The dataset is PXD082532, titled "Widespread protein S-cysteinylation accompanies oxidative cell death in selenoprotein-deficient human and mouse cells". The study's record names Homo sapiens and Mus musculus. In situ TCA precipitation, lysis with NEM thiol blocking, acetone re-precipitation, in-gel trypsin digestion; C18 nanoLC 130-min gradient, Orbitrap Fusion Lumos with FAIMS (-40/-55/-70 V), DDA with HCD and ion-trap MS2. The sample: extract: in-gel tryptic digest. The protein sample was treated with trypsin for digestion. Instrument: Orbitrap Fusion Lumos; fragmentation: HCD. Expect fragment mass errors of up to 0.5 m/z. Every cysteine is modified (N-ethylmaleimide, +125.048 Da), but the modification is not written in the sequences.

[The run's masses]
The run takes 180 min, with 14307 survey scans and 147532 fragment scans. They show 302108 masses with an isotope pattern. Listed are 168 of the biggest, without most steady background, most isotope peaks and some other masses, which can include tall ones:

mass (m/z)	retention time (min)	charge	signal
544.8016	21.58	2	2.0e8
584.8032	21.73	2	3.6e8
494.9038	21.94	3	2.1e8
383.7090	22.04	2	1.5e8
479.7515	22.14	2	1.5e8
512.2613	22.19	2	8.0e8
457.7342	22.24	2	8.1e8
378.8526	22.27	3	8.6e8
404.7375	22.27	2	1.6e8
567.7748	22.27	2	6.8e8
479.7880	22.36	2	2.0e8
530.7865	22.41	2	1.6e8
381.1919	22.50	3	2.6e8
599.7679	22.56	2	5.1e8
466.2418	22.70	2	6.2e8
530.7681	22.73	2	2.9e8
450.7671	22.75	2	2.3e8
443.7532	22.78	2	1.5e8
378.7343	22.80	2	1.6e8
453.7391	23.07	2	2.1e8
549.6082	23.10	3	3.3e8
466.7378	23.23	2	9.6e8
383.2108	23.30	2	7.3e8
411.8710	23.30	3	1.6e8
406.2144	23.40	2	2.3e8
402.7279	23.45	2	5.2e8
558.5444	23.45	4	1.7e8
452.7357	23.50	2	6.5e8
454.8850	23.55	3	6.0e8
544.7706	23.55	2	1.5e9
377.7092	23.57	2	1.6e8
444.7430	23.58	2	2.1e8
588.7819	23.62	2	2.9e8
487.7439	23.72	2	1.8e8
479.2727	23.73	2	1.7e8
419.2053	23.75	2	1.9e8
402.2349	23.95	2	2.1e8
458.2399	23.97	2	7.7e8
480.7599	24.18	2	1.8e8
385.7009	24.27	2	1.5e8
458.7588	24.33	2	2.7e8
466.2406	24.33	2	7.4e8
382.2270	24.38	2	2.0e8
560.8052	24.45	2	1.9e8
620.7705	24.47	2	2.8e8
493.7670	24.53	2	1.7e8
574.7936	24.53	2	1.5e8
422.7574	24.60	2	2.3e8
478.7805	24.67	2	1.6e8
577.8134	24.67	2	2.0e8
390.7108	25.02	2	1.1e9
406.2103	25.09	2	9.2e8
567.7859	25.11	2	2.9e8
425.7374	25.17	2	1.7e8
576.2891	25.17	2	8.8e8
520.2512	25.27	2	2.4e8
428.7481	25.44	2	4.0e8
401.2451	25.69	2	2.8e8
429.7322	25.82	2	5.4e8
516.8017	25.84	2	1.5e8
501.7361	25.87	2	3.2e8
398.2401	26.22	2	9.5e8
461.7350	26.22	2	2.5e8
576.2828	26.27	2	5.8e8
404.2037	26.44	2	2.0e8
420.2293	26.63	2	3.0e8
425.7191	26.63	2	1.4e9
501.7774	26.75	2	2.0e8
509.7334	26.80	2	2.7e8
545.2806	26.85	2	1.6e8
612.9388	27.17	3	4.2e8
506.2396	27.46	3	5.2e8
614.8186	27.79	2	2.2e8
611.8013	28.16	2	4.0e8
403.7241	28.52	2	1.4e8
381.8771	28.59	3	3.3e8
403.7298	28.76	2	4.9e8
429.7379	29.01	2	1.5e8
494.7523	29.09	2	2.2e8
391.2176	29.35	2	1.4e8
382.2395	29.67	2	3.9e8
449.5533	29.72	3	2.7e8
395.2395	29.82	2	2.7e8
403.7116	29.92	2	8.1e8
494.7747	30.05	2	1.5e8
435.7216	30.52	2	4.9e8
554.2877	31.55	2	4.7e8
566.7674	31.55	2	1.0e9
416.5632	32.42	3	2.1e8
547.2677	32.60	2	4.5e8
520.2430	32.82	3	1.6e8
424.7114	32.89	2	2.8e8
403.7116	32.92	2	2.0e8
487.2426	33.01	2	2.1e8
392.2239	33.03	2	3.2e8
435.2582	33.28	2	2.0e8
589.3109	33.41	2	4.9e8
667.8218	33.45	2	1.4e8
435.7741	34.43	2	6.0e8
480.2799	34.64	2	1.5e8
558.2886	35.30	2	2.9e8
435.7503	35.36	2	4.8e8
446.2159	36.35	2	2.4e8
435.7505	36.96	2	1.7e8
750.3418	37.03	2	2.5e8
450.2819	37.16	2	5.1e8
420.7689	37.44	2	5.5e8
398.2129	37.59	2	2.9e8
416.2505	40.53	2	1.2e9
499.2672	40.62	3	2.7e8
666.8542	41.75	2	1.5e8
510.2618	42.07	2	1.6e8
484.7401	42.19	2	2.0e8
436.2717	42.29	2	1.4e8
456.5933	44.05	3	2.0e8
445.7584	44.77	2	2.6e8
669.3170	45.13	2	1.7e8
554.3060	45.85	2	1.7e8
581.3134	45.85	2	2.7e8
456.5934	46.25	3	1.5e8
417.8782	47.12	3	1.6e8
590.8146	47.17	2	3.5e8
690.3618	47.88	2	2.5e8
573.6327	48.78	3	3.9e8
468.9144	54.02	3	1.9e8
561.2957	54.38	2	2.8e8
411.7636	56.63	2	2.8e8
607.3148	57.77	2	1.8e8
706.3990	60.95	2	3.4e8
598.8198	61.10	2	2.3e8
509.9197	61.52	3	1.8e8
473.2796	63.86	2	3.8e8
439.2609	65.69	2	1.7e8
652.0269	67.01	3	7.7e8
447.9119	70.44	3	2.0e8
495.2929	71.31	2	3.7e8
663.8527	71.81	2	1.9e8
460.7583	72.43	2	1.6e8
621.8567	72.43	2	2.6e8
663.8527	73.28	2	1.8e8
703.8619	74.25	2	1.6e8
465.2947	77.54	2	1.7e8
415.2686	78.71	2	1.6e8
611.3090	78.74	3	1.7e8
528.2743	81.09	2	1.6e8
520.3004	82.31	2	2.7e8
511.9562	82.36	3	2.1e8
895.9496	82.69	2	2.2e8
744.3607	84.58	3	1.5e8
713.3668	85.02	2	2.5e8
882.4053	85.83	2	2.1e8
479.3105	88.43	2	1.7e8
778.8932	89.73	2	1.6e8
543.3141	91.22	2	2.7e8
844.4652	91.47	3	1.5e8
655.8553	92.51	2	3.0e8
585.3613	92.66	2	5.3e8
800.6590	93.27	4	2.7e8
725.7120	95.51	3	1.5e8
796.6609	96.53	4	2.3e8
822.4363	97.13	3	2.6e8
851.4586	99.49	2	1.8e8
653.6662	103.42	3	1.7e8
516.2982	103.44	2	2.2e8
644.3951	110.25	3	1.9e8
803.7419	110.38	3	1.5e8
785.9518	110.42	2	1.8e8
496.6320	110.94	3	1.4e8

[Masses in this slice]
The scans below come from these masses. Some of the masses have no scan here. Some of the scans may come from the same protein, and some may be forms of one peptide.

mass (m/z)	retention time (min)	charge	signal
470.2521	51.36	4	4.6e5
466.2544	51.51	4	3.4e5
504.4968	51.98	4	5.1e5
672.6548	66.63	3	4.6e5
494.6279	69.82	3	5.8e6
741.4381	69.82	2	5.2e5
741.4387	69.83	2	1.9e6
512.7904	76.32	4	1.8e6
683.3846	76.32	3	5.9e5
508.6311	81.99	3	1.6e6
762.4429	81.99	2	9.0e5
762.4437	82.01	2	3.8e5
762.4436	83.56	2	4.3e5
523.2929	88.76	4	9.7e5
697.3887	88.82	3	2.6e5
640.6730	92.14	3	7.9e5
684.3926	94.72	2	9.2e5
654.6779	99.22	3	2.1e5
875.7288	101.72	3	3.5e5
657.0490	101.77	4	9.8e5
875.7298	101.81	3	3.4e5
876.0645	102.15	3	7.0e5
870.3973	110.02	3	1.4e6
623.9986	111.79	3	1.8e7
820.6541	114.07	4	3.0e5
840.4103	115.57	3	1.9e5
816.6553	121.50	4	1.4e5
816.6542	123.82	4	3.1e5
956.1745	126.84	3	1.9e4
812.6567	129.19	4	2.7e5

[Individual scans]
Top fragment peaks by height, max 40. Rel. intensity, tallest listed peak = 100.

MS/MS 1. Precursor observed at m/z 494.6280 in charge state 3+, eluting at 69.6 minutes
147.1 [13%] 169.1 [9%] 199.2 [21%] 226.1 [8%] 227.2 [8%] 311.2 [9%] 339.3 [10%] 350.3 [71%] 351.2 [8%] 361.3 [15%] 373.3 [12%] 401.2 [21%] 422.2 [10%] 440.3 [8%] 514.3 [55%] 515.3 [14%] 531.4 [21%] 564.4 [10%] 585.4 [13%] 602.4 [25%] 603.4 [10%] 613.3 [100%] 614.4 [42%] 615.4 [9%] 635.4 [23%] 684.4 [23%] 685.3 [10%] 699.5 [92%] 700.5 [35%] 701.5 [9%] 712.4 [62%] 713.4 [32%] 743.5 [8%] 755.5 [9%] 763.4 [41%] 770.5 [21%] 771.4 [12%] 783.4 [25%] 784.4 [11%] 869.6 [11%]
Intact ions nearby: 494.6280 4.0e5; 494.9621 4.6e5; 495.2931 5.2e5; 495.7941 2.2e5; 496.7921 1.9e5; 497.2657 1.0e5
Ions assigned: 147.1 is y(1) +K | 361.3 is y(3) +TL | 531.4 is y(5) +GI | 602.4 is y(6) +A | 699.5 is y(7) +P | 350.3 is y(7)^2 | 770.5 is y(8) +A | 869.6 is y(9) +V | 401.2 is b(3) +RED | 514.3 is b(4) +L | 613.3 is b(5) +V | 712.4 is b(6) +V | 783.4 is b(7) +A | 373.3 is a(3) | 684.4 is a(6) | 585.4 is y(6)-NH3 or a(5) | 515.3 is b(4) isotope | 603.4 is y(6) isotope | 614.4 is b(5) isotope | 700.5 is y(7) isotope | 713.4 is b(6) isotope | 771.4 is y(8) isotope | 784.4 is b(7) isotope
Call: REDLVVAPAGITLK [near certain]
From: Inosine-5'-monophosphate dehydrogenase 2 (IMPDH2, P12268, Homo sapiens)

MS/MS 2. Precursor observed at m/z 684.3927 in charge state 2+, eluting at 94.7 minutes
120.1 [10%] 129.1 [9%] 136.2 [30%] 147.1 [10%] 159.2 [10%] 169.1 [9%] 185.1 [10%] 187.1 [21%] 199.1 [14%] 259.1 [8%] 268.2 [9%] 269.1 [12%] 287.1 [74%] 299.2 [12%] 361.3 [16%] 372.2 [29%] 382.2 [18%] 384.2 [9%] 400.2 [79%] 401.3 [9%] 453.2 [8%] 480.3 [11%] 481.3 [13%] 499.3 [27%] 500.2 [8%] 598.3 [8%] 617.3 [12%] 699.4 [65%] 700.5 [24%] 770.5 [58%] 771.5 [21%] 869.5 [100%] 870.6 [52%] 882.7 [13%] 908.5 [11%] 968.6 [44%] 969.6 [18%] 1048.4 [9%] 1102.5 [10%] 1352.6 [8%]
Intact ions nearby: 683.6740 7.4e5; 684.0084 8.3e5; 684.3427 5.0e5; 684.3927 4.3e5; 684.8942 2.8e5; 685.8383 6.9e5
Compared with scan 1, this peptide measures about 114.09 Da lighter. Recurring here: that scan's y(1), y(3), y(7), y(8) and y(9). Moved by the same mass: that scan's b(3) to 287.1 (b(2) here), b(4) to 400.2 (b(3) here), b(5) to 499.3 (b(4) here), b(6) to 598.3 (b(5) here).
Ions assigned: 147.1 is y(1) +K | 361.3 is y(3) +TL | 699.4 is y(7) | 770.5 is y(8) +A | 869.5 is y(9) +V | 968.6 is y(10) +V | 287.1 is b(2) +(ac)-ED | 400.2 is b(3) +L | 499.3 is b(4) +V | 598.3 is b(5) +V | 129.1 is y(1)-H2O | 269.1 is b(2)-H2O | 382.2 is b(3)-H2O | 481.3 is b(4)-H2O | 259.1 is a(2) | 372.2 is a(3) | 401.3 is b(3) isotope | 500.2 is b(4) isotope | 700.5 is y(7) isotope | 771.5 is y(8) isotope | 870.6 is y(9) isotope | 969.6 is y(10) isotope
Call: (ac)-EDLVVAPAGITLK [toss-up]
From: Inosine-5'-monophosphate dehydrogenase 2 (IMPDH2, P12268, Homo sapiens), if the peptide is right

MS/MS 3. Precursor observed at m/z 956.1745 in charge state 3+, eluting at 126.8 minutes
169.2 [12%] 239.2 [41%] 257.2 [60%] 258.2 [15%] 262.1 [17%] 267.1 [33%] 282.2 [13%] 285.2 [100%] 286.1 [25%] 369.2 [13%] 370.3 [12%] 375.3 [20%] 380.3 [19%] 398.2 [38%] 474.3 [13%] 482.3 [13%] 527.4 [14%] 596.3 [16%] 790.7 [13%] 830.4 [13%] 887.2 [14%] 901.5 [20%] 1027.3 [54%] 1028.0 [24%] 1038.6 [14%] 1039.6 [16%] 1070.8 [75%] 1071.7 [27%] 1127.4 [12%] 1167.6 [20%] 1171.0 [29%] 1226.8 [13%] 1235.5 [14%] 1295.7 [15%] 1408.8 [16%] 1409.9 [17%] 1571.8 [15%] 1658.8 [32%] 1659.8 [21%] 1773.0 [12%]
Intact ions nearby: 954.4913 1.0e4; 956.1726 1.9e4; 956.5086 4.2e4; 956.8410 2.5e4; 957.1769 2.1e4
Ions assigned: 262.1 is y(2) +DK | 375.3 is y(3) +L | 474.3 is y(4) +V | 830.4 is y(7) +QEV | 901.5 is y(8) +A | 1038.6 is y(9) +H | 1167.6 is y(10) +E | 1408.8 is y(12) +LQ | 1658.8 is y(14) +SY | 1027.3 is y(18)^2 | 1070.8 is y(19)^2 +S | 1127.4 is y(20)^2 +I | 1171.0 is y(21)^2 +S | 1235.5 is y(22)^2 +E | 285.2 is b(2) +(ac)-EL | 398.2 is b(3) +L | 527.4 is b(4) +E | 267.1 is b(2)-H2O | 380.3 is b(3)-H2O | 596.3 is b(5)-H2O | 257.2 is a(2) | 1295.7 is y(11) or b(12) | 1571.8 is y(13) or b(14) | 1409.9 is y(12) isotope | 1659.8 is y(14) isotope
Call: (ac)-ELLESISPALLSYLQEHAQEVVLDK [likely]
From: Pumilio homolog 3 (PUM3, Q15397, Homo sapiens), if the peptide is right

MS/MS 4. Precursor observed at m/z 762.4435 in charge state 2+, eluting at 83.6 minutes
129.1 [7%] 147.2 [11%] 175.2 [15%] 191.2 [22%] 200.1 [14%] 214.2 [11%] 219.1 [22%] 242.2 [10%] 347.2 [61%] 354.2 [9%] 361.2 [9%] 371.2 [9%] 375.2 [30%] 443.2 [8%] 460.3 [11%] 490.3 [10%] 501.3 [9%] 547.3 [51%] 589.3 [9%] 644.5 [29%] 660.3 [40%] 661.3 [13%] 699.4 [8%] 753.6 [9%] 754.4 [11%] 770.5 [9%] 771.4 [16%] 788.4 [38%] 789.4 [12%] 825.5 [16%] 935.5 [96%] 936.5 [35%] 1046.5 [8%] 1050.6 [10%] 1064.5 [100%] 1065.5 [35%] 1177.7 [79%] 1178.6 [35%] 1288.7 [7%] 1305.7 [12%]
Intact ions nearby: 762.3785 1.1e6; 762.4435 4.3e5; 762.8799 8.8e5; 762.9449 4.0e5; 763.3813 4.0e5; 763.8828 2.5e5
Ions assigned: none made
Call: no confident match

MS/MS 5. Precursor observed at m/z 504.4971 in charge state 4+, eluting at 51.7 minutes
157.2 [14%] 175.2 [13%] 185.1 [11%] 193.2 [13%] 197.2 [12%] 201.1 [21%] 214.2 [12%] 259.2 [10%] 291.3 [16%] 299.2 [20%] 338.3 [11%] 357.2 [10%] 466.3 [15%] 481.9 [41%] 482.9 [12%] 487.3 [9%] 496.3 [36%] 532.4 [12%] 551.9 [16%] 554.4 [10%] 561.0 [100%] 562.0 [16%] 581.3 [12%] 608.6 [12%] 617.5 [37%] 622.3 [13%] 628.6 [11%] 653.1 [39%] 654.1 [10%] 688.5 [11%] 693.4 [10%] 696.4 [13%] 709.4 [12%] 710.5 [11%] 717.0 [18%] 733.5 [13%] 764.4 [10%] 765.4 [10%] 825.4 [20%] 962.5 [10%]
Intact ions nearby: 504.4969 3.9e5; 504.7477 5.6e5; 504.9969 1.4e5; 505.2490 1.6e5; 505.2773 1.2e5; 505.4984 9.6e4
Ions assigned: 175.2 is y(1) +R | 338.3 is y(2) +Y | 466.3 is y(3) +K | 581.3 is y(4) +D | 291.3 is y(4)^2 | 696.4 is y(5) +D | 825.4 is y(6) +E | 962.5 is y(7) +H | 481.9 is y(7)^2 | 532.4 is y(8)^2 +T | 561.0 is y(9)^2 +G | 617.5 is y(10)^2 +I | 653.1 is y(11)^2 +A | 688.5 is y(12)^2 +A | 717.0 is y(13)^2 +G | 157.2 is y(1)-H2O | 551.9 is y(9)-H2O^2 | 622.3 is b(5)-H2O | 693.4 is b(6)-H2O | 764.4 is b(7)-H2O | 214.2 is a(2)
Call: QLLCGAAIGTHEDDKYR [near certain]
From: Inosine-5'-monophosphate dehydrogenase 2 (IMPDH2, P12268, Homo sapiens)

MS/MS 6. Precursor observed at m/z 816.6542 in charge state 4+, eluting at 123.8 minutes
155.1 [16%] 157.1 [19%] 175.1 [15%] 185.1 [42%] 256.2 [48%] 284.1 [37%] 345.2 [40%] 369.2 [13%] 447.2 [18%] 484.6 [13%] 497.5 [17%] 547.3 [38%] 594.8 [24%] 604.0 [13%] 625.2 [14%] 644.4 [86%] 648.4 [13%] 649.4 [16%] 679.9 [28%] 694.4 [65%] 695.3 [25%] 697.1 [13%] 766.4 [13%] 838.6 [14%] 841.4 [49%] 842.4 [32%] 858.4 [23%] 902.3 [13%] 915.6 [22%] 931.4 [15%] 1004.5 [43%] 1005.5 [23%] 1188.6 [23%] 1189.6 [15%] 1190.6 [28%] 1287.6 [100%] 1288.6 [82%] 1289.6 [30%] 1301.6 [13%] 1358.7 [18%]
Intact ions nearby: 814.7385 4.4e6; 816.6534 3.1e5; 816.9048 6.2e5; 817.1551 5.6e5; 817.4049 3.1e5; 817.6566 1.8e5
Ions assigned: 175.1 is y(1) +R | 345.2 is y(3) +GI | 547.3 is y(5) +SD | 694.4 is y(6) +F | 841.4 is y(7) +F | 1004.5 is y(8) +Y | 1190.6 is y(10) +GE | 1287.6 is y(11) +P | 644.4 is y(11)^2 | 1358.7 is y(12) +A | 679.9 is y(12)^2 | 185.1 is b(2) +AL | 256.2 is b(3) +A | 369.2 is b(4) +L | 497.5 is b(6) +GA | 931.4 is b(10) | 604.0 is b(13)^2 +MGS | 838.6 is b(18)^2 | 1188.6 is b(13)-H2O | 1301.6 is b(14)-H2O | 157.1 is a(2) or y(1)-H2O | 695.3 is y(6) isotope | 842.4 is y(7) isotope | 1005.5 is y(8) isotope | 1189.6 is b(13)-H2O isotope | 1288.6 is y(11) isotope
Call: ALALGASTVM(ox)MGSLLAATTEAPGEYFFSDGIR [toss-up]; else ALALGASTVMM(ox)GSLLAATTEAPGEYFFSDGIR [toss-up]
These differ only in where the modification sits.
From: Inosine-5'-monophosphate dehydrogenase 2 (IMPDH2, P12268, Homo sapiens)

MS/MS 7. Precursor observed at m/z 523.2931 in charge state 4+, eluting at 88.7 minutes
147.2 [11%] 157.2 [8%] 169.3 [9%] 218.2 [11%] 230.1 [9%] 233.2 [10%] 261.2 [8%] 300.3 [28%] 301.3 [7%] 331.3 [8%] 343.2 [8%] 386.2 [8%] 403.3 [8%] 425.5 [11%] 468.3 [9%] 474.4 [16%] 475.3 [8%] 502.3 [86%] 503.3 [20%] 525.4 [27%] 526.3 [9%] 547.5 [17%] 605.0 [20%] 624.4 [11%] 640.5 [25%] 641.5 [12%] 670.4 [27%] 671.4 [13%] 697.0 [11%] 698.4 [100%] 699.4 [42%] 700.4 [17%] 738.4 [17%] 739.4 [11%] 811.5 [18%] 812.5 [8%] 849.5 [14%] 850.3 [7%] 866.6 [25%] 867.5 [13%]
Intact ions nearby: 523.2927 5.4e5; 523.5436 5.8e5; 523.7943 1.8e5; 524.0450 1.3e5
Ions assigned: 147.2 is y(1) +K | 218.2 is y(2) +A | 331.3 is y(3) +I | 468.3 is y(4) +H | 525.4 is y(5) +G | 624.4 is y(6) +V | 738.4 is y(7) +N | 866.6 is y(8) +Q | 605.0 is y(12)^2 | 640.5 is y(13)^2 +A | 697.0 is y(14)^2 +I | 403.3 is b(3) +(ac)-RFG | 502.3 is b(4) +V | 300.3 is b(5)^2 +P | 698.4 is b(6) +V | 811.5 is b(7) +I | 849.5 is y(8)-NH3 | 386.2 is b(3)-NH3 | 670.4 is a(6) | 547.5 is y(11)^2 or b(11)-H2O^2 | 503.3 is b(4) isotope | 526.3 is y(5) isotope | 699.4 is b(6) isotope | 739.4 is y(7) isotope | 812.5 is b(7) isotope | 850.3 is y(8)-NH3 isotope | 867.5 is y(8) isotope
Call: (ac)-RFGVPVIADGGIQNVGHIAK [very likely]
From: Inosine-5'-monophosphate dehydrogenase 2 (IMPDH2, P12268, Homo sapiens)

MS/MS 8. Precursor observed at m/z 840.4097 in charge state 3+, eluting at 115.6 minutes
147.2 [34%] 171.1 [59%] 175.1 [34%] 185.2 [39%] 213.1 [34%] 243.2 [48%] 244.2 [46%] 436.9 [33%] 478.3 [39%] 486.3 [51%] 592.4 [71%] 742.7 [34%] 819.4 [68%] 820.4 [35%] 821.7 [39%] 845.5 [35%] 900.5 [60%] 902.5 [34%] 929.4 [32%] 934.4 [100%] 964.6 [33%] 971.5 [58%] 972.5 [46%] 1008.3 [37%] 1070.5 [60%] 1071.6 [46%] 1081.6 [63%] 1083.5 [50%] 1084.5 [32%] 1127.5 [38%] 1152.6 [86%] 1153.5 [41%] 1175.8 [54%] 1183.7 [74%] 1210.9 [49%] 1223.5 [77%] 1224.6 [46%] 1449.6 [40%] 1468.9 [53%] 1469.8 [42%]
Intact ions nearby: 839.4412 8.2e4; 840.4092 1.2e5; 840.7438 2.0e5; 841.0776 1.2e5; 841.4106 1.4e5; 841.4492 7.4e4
Ions assigned: 147.2 is y(1) +K | 478.3 is y(4) +DDT | 819.4 is y(6) +CI | 934.4 is y(7) +D | 1081.6 is y(8) +F | 1152.6 is y(9) +A | 1223.5 is y(10) +A | 1449.6 is y(12) +LL | 900.5 is y(15)^2 +HLV | 1210.9 is y(21)^2 | 171.1 is b(2) +VA | 971.5 is b(9) | 486.3 is b(9)^2 | 1070.5 is b(10) +V | 1183.7 is b(11) +L | 592.4 is b(11)^2 | 820.4 is y(6) isotope | 972.5 is b(9) isotope | 1071.6 is b(10) isotope | 1153.5 is y(9) isotope | 1224.6 is y(10) isotope
Call: VAN(deam)GQYSHLVLLAAFDCIDDTK [very likely]
From: Pumilio homolog 3 (PUM3, Q15397, Homo sapiens)

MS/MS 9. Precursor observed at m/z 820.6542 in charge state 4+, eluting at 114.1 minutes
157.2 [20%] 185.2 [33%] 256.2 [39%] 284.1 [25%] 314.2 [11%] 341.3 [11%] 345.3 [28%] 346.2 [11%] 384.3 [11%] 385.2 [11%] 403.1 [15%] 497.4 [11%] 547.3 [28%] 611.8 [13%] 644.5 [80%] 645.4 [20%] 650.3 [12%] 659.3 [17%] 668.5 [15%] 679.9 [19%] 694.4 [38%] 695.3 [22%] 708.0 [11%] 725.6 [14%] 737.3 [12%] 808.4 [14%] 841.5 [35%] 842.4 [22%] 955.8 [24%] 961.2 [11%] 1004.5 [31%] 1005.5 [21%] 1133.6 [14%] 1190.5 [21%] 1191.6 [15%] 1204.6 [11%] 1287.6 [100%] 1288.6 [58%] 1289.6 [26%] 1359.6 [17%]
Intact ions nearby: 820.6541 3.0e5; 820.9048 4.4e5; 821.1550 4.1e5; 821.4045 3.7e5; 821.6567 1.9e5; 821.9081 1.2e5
Ions assigned: 345.3 is y(3) +GIR | 547.3 is y(5) +SD | 694.4 is y(6) +F | 841.5 is y(7) +F | 1004.5 is y(8) +Y | 1133.6 is y(9) +E | 1190.5 is y(10) +G | 1287.6 is y(11) +P | 644.5 is y(11)^2 | 679.9 is y(12)^2 +A | 185.2 is b(2) +AL | 256.2 is b(3) +A | 497.4 is b(6) +LGA | 668.5 is b(14)^2 | 1204.6 is b(13)-H2O | 341.3 is a(4) | 157.2 is a(2) or y(1)-H2O | 695.3 is y(6) isotope | 842.4 is y(7) isotope | 1005.5 is y(8) isotope | 1191.6 is y(10) isotope | 1288.6 is y(11) isotope
Call: ALALGASTVM(ox)M(ox)GSLLAATTEAPGEYFFSDGIR [very likely]
From: Inosine-5'-monophosphate dehydrogenase 2 (IMPDH2, P12268, Homo sapiens)

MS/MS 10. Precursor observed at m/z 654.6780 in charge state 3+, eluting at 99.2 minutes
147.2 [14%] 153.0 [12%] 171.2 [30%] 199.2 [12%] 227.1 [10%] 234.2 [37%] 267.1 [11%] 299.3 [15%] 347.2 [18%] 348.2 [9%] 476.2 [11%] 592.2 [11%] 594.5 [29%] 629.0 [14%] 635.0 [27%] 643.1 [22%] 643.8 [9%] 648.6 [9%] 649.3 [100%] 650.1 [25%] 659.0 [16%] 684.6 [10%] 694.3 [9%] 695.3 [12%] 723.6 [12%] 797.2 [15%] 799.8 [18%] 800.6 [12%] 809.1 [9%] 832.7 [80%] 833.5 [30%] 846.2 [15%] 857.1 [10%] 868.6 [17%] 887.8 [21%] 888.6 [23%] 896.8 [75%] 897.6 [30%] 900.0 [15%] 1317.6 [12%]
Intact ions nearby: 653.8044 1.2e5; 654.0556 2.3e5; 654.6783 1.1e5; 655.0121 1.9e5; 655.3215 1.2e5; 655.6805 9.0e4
Ions assigned: 147.2 is y(1) +K | 234.2 is y(2) +S | 347.2 is y(3) +L | 476.2 is y(4) +E | 594.5 is y(10)^2 | 659.0 is y(11)^2 +E | 723.6 is y(12)^2 +E | 797.2 is y(13)^2 +F | 832.7 is y(14)^2 +A | 896.8 is y(15)^2 +Q | 171.2 is b(1) +(ac)-K | 299.3 is b(2) +Q | 888.6 is b(7) | 694.3 is b(11)^2 | 650.1 is y(11)-H2O^2 | 629.0 is b(10)-H2O^2
Call: (ac)-KQAFEELRDDLVELSK [very likely]
From: Pumilio homolog 3 (PUM3, Q15397, Homo sapiens)

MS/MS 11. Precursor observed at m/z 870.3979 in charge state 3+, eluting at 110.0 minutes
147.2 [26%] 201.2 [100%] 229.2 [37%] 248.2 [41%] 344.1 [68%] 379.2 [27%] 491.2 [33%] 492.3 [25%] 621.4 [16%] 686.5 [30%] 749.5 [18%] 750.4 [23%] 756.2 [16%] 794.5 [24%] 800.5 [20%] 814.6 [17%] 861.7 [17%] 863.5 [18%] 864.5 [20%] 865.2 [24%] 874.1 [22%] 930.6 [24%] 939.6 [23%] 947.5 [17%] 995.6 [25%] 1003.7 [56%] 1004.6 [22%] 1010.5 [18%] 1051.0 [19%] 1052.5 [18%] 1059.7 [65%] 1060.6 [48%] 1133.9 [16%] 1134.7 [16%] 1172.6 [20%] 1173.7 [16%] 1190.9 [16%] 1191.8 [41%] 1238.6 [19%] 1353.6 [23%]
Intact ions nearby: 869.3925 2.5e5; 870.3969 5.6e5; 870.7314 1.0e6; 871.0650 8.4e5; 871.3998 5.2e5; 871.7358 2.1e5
Ions assigned: 147.2 is y(1) +K | 248.2 is y(2) +T | 379.2 is y(3) +M | 492.3 is y(4) +I | 621.4 is y(5) +E | 750.4 is y(6) +E | 863.5 is y(7) +L | 1010.5 is y(8) +F | 1238.6 is y(9) +C | 1353.6 is y(10) +D | 939.6 is y(14)^2 | 1003.7 is y(15)^2 +K | 1133.9 is y(17)^2 +FL | 756.2 is y(17)^3 | 1190.9 is y(18)^2 +D | 794.5 is y(18)^3 | 229.2 is b(2) +DI | 344.1 is b(3) +D | 491.2 is b(4) +F | 686.5 is b(11)^2 | 800.5 is b(12)^2 +C | 874.1 is b(13)^2 +F | 1059.7 is b(16)^2 +LEE | 1172.6 is b(18)-H2O^2 | 201.2 is a(2) | 930.6 is b(14)^2 or y(14)-H2O^2 | 864.5 is p-H2O^3
Call: DIDFLKEEEHDCFLEEIMTK [near certain]
From: Inosine-5'-monophosphate dehydrogenase 2 (IMPDH2, P12268, Homo sapiens)

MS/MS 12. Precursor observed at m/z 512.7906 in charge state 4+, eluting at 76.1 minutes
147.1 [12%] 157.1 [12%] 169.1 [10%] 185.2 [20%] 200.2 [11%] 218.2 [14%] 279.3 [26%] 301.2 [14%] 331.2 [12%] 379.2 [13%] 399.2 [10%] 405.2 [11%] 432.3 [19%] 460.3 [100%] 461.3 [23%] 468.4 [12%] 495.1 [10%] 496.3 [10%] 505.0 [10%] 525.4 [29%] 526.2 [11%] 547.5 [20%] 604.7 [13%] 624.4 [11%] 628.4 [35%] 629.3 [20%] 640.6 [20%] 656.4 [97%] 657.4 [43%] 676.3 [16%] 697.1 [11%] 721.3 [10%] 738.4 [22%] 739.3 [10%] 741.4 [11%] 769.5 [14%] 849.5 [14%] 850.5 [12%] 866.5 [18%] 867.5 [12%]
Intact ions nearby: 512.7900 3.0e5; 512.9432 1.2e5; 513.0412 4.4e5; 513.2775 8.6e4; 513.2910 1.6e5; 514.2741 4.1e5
Relative to scan 7, this peptide measures about 42.01 Da lighter. Recurring here: that scan's y(3), y(4), y(5), y(6), y(7), y(8), y(13)^2 and y(14)^2. Moved by the same mass, divided by the ion's charge: that scan's b(4) to 460.3, b(5)^2 to 279.3, b(6) to 656.4, b(7) to 769.5.
Ions assigned: 147.1 is y(1) +K | 218.2 is y(2) +A | 331.2 is y(3) +I | 468.4 is y(4) +H | 525.4 is y(5) +G | 624.4 is y(6) +V | 738.4 is y(7) +N | 866.5 is y(8) +Q | 547.5 is y(11)^2 +GGI | 640.6 is y(13)^2 +AD | 697.1 is y(14)^2 +I | 460.3 is b(4) | 279.3 is b(5)^2 +P | 656.4 is b(6) +V | 769.5 is b(7) +I | 200.2 is y(2)-H2O | 849.5 is y(8)-NH3 | 432.3 is a(4) | 628.4 is a(6) | 461.3 is b(4) isotope | 526.2 is y(5) isotope | 657.4 is b(6) isotope | 739.3 is y(7) isotope | 867.5 is y(8) isotope
Call: RFGVPVIADGGIQNVGHIAK [near certain]
From: Inosine-5'-monophosphate dehydrogenase 2 (IMPDH2, P12268, Homo sapiens)

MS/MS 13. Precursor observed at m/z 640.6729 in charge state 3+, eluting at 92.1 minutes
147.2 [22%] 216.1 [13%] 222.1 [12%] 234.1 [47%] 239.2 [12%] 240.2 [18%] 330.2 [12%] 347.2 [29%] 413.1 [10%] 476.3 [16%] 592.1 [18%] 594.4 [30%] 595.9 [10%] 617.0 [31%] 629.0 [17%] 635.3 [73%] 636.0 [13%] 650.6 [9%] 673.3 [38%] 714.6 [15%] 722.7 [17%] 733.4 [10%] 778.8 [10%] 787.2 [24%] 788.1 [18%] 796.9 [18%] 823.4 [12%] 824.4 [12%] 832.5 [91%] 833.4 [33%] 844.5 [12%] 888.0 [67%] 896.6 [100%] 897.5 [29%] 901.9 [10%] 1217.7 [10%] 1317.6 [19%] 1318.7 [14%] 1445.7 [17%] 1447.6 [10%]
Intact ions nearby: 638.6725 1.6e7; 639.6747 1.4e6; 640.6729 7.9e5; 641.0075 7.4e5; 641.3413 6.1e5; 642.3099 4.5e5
Against scan 10, this peptide measures about 42.02 Da lighter. The peaks in common include scan 10's y(1), y(2), y(3), y(4), y(10)^2, y(13)^2, y(14)^2 and y(15)^2. Shifted by that mass, divided by the ion's charge: scan 10's b(11)^2 to 673.3.
Ions assigned: 147.2 is y(1) +K | 234.1 is y(2) +S | 347.2 is y(3) +L | 476.3 is y(4) +E | 594.4 is y(10)^2 | 1445.7 is y(12) +EE | 796.9 is y(13)^2 +F | 832.5 is y(14)^2 +A | 896.6 is y(15)^2 +Q | 733.4 is b(6) | 617.0 is b(10)^2 | 673.3 is b(11)^2 +L | 787.2 is b(13)^2 +VE | 216.1 is y(2)-H2O | 330.2 is y(3)-NH3 | 823.4 is y(14)-H2O^2 | 239.2 is b(2)-H2O | 240.2 is b(2)-NH3 | 592.1 is b(15)^3 or y(15)-H2O^3 | 714.6 is y(12)-H2O^2 or b(12)-NH3^2
Call: KQAFEELRDDLVELSK [near certain]
From: Pumilio homolog 3 (PUM3, Q15397, Homo sapiens)

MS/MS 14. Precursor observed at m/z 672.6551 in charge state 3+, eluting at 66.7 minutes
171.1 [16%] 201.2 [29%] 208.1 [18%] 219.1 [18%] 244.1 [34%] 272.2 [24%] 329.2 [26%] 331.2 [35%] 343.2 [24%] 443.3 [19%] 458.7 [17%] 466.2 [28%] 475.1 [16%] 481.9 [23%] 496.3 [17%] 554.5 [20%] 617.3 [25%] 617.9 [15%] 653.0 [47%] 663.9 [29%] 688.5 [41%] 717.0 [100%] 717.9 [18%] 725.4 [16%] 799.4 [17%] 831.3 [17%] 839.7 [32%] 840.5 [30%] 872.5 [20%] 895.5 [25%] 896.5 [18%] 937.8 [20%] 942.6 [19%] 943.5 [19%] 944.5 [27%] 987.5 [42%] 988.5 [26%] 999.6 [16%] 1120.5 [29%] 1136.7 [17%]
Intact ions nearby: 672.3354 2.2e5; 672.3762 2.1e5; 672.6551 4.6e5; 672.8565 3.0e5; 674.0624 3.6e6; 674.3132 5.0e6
Compared with scan 5, the neutral mass is about 0.98 Da heavier. Recurring here: scan 5's y(3), y(7)^2, y(10)^2, y(11)^2, y(12)^2 and y(13)^2.
Ions assigned: 466.2 is y(3) +KYR | 481.9 is y(7)^2 | 1120.5 is y(9) +GT | 617.3 is y(10)^2 +I | 653.0 is y(11)^2 +A | 688.5 is y(12)^2 +A | 717.0 is y(13)^2 +G | 839.7 is b(15)^2 | 554.5 is y(14)^3 or b(15)-H2O^3
Call: Q(deam)LLCGAAIGTHEDDKYR [very likely]
From: Inosine-5'-monophosphate dehydrogenase 2 (IMPDH2, P12268, Homo sapiens)

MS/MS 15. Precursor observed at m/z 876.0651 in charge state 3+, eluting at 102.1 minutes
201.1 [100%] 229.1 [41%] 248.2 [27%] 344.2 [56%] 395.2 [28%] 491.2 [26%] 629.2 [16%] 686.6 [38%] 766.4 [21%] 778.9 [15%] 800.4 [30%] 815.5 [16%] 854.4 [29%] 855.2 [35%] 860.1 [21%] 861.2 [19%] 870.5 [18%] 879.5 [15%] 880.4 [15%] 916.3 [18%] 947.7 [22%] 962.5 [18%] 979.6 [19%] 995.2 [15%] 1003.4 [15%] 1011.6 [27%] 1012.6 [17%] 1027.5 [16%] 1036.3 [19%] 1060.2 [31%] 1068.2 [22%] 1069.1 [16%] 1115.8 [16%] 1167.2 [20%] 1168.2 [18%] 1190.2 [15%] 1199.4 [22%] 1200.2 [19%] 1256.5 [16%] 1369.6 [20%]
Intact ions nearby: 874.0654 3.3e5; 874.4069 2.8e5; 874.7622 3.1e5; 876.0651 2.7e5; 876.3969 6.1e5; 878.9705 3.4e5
Ions assigned: 248.2 is y(2) +TK | 395.2 is y(3) +M(ox) | 766.4 is y(6) +EEI | 879.5 is y(7) +L | 1369.6 is y(10) +DCF | 947.7 is y(14)^2 | 1011.6 is y(15)^2 +K | 1068.2 is y(16)^2 +L | 1199.4 is y(18)^2 +DF | 229.1 is b(2) +DI | 344.2 is b(3) +D | 491.2 is b(4) +F | 1256.5 is b(10) | 629.2 is b(10)^2 | 686.6 is b(11)^2 +D | 800.4 is b(12)^2 +C | 995.2 is b(15)^2 +FLE | 201.1 is a(2) | 962.5 is a(8)
Call: DIDFLKEEEHDCFLEEIM(ox)TK at M+1 [near certain]
From: Inosine-5'-monophosphate dehydrogenase 2 (IMPDH2, P12268, Homo sapiens)

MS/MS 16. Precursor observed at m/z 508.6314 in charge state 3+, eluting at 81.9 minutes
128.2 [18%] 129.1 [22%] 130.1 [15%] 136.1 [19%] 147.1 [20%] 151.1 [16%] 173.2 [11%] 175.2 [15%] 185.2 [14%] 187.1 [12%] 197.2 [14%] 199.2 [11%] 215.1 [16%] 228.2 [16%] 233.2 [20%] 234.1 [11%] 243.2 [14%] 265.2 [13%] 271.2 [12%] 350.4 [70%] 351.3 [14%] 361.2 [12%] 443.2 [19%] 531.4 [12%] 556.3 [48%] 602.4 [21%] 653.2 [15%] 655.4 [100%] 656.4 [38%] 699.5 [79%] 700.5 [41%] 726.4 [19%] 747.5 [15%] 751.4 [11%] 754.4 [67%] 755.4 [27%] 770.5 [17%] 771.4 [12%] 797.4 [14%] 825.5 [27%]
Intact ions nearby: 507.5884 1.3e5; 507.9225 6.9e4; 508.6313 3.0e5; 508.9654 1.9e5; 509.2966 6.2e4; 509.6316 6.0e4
Against scan 1, the neutral mass is about 42.01 Da heavier. The peaks in common include that scan's y(1), y(3), y(5), y(6), y(7), y(7)^2 and y(8). Shifted by that mass: that scan's b(3) to 443.2, b(4) to 556.3, b(5) to 655.4, b(6) to 754.4, b(7) to 825.5.
Ions assigned: 147.1 is y(1) +K | 361.2 is y(3) +TL | 531.4 is y(5) +GI | 602.4 is y(6) +A | 699.5 is y(7) +P | 350.4 is y(7)^2 | 770.5 is y(8) +A | 199.2 is b(1) +(ac)-R | 443.2 is b(3) +ED | 556.3 is b(4) +L | 655.4 is b(5) +V | 754.4 is b(6) +V | 825.5 is b(7) +A | 129.1 is y(1)-H2O | 726.4 is a(6) | 656.4 is b(5) isotope | 700.5 is y(7) isotope | 755.4 is b(6) isotope
Call: (ac)-REDLVVAPAGITLK [very likely]
From: Inosine-5'-monophosphate dehydrogenase 2 (IMPDH2, P12268, Homo sapiens)

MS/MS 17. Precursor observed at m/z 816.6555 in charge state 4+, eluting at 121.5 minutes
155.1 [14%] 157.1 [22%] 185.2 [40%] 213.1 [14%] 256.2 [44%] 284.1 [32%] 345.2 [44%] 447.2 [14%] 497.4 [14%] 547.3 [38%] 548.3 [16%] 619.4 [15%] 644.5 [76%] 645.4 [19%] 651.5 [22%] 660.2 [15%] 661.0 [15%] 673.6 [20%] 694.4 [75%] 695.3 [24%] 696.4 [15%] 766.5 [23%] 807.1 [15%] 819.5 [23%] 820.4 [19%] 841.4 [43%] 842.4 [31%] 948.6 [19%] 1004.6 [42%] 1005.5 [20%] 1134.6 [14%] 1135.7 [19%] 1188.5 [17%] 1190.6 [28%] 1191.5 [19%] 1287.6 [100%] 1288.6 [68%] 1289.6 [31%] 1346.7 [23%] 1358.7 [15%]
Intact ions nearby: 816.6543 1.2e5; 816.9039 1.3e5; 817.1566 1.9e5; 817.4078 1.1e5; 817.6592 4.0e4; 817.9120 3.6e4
Ions assigned: 345.2 is y(3) +GIR | 547.3 is y(5) +SD | 694.4 is y(6) +F | 841.4 is y(7) +F | 1004.6 is y(8) +Y | 1190.6 is y(10) +GE | 1287.6 is y(11) +P | 644.5 is y(11)^2 | 1358.7 is y(12) +A | 185.2 is b(2) +AL | 256.2 is b(3) +A | 497.4 is b(6) +LGA | 766.5 is b(9)-H2O | 1188.5 is b(13)-H2O | 157.1 is a(2) or y(1)-H2O | 548.3 is y(5) isotope | 695.3 is y(6) isotope | 1005.5 is y(8) isotope | 1191.5 is y(10) isotope | 1288.6 is y(11) isotope
Call: ALALGASTVMM(ox)GSLLAATTEAPGEYFFSDGIR [toss-up]; else ALALGASTVM(ox)MGSLLAATTEAPGEYFFSDGIR [toss-up]
These differ only in where the modification sits.
From: Inosine-5'-monophosphate dehydrogenase 2 (IMPDH2, P12268, Homo sapiens)

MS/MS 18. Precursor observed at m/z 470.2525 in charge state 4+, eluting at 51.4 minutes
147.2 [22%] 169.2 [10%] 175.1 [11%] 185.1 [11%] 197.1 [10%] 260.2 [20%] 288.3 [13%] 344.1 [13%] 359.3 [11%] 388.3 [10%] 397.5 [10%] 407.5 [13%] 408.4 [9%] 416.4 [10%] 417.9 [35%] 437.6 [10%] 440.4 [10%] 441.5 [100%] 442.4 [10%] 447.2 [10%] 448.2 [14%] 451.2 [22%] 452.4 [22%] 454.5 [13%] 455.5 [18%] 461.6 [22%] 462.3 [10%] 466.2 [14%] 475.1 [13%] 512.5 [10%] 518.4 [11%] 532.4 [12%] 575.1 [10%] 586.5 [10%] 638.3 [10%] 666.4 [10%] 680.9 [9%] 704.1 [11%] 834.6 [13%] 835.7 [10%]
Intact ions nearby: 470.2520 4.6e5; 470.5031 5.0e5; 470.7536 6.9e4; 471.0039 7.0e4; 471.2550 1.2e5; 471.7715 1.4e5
Ions assigned: 147.2 is y(1) +K | 260.2 is y(2) +L | 359.3 is y(3) +V | 666.4 is y(6) +GHL | 834.6 is y(8) +PA | 417.9 is y(8)^2 | 586.5 is y(11)^2 +AEH | 344.1 is b(3) +(ac)-DGE | 454.5 is b(8)^2 | 704.1 is b(13)^2 | 197.1 is b(2)-H2O
Call: (ac)-DGELHIAEHPAGHLVLK [very likely]
From: Pumilio homolog 3 (PUM3, Q15397, Homo sapiens)

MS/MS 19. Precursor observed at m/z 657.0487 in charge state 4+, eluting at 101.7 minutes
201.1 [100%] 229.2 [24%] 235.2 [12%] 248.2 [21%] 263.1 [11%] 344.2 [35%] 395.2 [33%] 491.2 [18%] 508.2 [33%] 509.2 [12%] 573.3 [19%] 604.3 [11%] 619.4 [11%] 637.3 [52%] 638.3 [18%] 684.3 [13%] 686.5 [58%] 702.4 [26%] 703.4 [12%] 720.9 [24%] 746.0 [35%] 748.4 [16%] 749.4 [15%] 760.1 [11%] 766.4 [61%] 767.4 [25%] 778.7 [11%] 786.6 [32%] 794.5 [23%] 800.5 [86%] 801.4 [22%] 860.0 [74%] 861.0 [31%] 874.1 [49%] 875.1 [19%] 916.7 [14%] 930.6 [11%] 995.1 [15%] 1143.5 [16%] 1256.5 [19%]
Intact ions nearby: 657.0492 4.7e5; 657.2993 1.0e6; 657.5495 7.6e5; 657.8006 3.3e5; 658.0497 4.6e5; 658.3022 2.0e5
Relative to scan 11, the neutral mass is about 15.99 Da heavier. The peaks in common include scan 11's b(2), b(3), b(4), b(11)^2, b(12)^2, b(13)^2 and y(2). Shifted by that mass: scan 11's y(3) to 395.2, y(4) to 508.2, y(5) to 637.3, y(6) to 766.4.
Ions assigned: 248.2 is y(2) +TK | 395.2 is y(3) +M(ox) | 508.2 is y(4) +I | 637.3 is y(5) +E | 766.4 is y(6) +E | 229.2 is b(2) +DI | 344.2 is b(3) +D | 491.2 is b(4) +F | 604.3 is b(5) +L | 1256.5 is b(10) | 686.5 is b(11)^2 +D | 800.5 is b(12)^2 +C | 874.1 is b(13)^2 +F | 930.6 is b(14)^2 +L | 995.1 is b(15)^2 +E | 619.4 is y(5)-H2O | 748.4 is y(6)-H2O | 201.1 is a(2) | 509.2 is y(4) isotope | 638.3 is y(5) isotope | 767.4 is y(6) isotope
Call: DIDFLKEEEHDCFLEEIM(ox)TK [near certain]
From: Inosine-5'-monophosphate dehydrogenase 2 (IMPDH2, P12268, Homo sapiens)

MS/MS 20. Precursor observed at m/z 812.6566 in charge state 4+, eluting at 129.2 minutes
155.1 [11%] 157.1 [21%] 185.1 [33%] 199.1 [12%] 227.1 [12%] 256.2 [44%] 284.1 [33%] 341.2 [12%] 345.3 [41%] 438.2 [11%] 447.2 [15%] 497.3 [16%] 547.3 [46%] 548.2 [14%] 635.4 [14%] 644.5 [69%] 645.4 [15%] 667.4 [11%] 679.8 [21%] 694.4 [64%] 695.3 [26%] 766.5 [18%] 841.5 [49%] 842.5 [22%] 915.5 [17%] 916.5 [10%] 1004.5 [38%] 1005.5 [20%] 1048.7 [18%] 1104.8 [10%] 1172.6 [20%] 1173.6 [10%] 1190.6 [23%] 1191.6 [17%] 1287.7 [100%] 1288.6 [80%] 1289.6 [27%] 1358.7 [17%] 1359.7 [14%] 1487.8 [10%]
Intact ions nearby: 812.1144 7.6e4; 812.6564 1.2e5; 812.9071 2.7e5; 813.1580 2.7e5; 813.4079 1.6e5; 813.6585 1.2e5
Relative to scan 9, this peptide measures about 31.99 Da lighter. Shared peaks include scan 9's y(3), y(5), y(6), y(7), y(8), y(11), y(11)^2 and y(12)^2.
Ions assigned: 345.3 is y(3) +GIR | 547.3 is y(5) +SD | 694.4 is y(6) +F | 841.5 is y(7) +F | 1004.5 is y(8) +Y | 1287.7 is y(11) +PGE | 644.5 is y(11)^2 | 1358.7 is y(12) +A | 679.8 is y(12)^2 | 185.1 is b(2) +AL | 256.2 is b(3) +A | 497.3 is b(6) +LGA | 915.5 is b(10) | 667.4 is b(8)-H2O | 766.5 is b(9)-H2O | 341.2 is a(4) | 157.1 is a(2) or y(1)-H2O | 1172.6 is b(13)-H2O or y(10)-H2O | 1190.6 is y(10) or b(13) | 1487.8 is y(13) or b(16) | 548.2 is y(5) isotope | 695.3 is y(6) isotope | 842.5 is y(7) isotope | 1005.5 is y(8) isotope | 1288.6 is y(11) isotope | 1359.7 is y(12) isotope
Call: ALALGASTVMMGSLLAATTEAPGEYFFSDGIR [very likely]
From: Inosine-5'-monophosphate dehydrogenase 2 (IMPDH2, P12268, Homo sapiens)

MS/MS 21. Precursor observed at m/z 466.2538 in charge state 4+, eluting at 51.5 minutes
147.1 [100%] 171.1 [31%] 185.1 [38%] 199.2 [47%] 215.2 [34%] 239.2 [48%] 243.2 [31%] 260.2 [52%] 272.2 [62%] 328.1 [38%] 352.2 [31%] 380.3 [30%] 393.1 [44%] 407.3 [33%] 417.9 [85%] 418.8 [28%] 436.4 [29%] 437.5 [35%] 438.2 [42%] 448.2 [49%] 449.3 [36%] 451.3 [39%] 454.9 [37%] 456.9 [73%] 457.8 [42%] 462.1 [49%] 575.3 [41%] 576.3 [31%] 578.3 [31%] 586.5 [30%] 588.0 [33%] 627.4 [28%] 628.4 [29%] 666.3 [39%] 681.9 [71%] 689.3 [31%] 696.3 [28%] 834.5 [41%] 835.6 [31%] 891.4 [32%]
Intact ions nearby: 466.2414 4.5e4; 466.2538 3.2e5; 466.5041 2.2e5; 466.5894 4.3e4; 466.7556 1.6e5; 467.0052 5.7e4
Relative to scan 18, this peptide measures about 15.99 Da lighter. Shared peaks include that scan's y(1), y(2), y(6), y(8), y(8)^2 and y(11)^2. Moved by the same mass, divided by the ion's charge: scan 18's b(3) to 328.1, b(13)^2 to 696.3.
Ions assigned: 147.1 is y(1) +K | 260.2 is y(2) +L | 666.3 is y(6) | 834.5 is y(8) +PA | 417.9 is y(8)^2 | 586.5 is y(11)^2 +AEH | 199.2 is b(2) +(+26)-DG | 328.1 is b(3) +E | 578.3 is b(5) +LH | 891.4 is b(8) +IAE | 627.4 is b(12)^2 | 696.3 is b(13)^2 +H | 171.1 is a(2)
Call: (+26)-DGELHIAEHPAGHLVLK [very likely]
From: Pumilio homolog 3 (PUM3, Q15397, Homo sapiens)

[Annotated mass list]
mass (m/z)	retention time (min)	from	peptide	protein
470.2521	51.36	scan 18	(ac)-DGELHIAEHPAGHLVLK	PUM3
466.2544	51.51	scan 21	(+26)-DGELHIAEHPAGHLVLK	PUM3
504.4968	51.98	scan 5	QLLCGAAIGTHEDDKYR	IMPDH2
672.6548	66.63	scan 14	Q(deam)LLCGAAIGTHEDDKYR	IMPDH2
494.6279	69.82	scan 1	REDLVVAPAGITLK	IMPDH2
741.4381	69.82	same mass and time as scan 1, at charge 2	REDLVVAPAGITLK	IMPDH2
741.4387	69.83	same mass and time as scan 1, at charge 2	REDLVVAPAGITLK	IMPDH2
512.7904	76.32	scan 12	RFGVPVIADGGIQNVGHIAK	IMPDH2
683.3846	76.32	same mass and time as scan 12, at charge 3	RFGVPVIADGGIQNVGHIAK	IMPDH2
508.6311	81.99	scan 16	(ac)-REDLVVAPAGITLK	IMPDH2
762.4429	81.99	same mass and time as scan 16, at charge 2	(ac)-REDLVVAPAGITLK	IMPDH2
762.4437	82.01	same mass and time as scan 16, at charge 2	(ac)-REDLVVAPAGITLK	IMPDH2
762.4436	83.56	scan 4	not assigned	-
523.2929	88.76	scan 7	(ac)-RFGVPVIADGGIQNVGHIAK	IMPDH2
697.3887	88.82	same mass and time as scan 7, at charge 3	(ac)-RFGVPVIADGGIQNVGHIAK	IMPDH2
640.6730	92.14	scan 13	KQAFEELRDDLVELSK	PUM3
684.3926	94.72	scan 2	(ac)-EDLVVAPAGITLK (uncertain)	IMPDH2, if the peptide is right
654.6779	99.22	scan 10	(ac)-KQAFEELRDDLVELSK	PUM3
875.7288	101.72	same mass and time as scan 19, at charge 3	DIDFLKEEEHDCFLEEIM(ox)TK	IMPDH2
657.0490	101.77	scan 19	DIDFLKEEEHDCFLEEIM(ox)TK	IMPDH2
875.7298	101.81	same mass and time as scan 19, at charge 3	DIDFLKEEEHDCFLEEIM(ox)TK	IMPDH2
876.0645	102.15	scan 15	DIDFLKEEEHDCFLEEIM(ox)TK at M+1	IMPDH2
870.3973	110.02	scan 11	DIDFLKEEEHDCFLEEIMTK	IMPDH2
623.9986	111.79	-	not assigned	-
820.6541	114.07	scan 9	ALALGASTVM(ox)M(ox)GSLLAATTEAPGEYFFSDGIR	IMPDH2
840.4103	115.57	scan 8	VAN(deam)GQYSHLVLLAAFDCIDDTK	PUM3
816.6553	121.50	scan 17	ALALGASTVMM(ox)GSLLAATTEAPGEYFFSDGIR (site uncertain)	IMPDH2
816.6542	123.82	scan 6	ALALGASTVM(ox)MGSLLAATTEAPGEYFFSDGIR (site uncertain)	IMPDH2
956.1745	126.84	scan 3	(ac)-ELLESISPALLSYLQEHAQEVVLDK (uncertain)	PUM3, if the peptide is right
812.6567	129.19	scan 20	ALALGASTVMMGSLLAATTEAPGEYFFSDGIR	IMPDH2

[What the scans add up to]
- Scans 1, 5, 6, 7, 9, 11, 12, 14, 15, 16, 17, 19 and 20: 5 peptides of Inosine-5'-monophosphate dehydrogenase 2 (IMPDH2, P12268, Homo sapiens). These scans cover residues 162-195, 243-259 and 356-407 of its 514 residues. Scan 2 may belong here too.
- Scans 8, 10, 13, 18 and 21: 3 peptides of Pumilio homolog 3 (PUM3, Q15397, Homo sapiens). These scans cover residues 196-211, 394-415 and 543-559 of its 648 residues. Scan 3 may belong here too.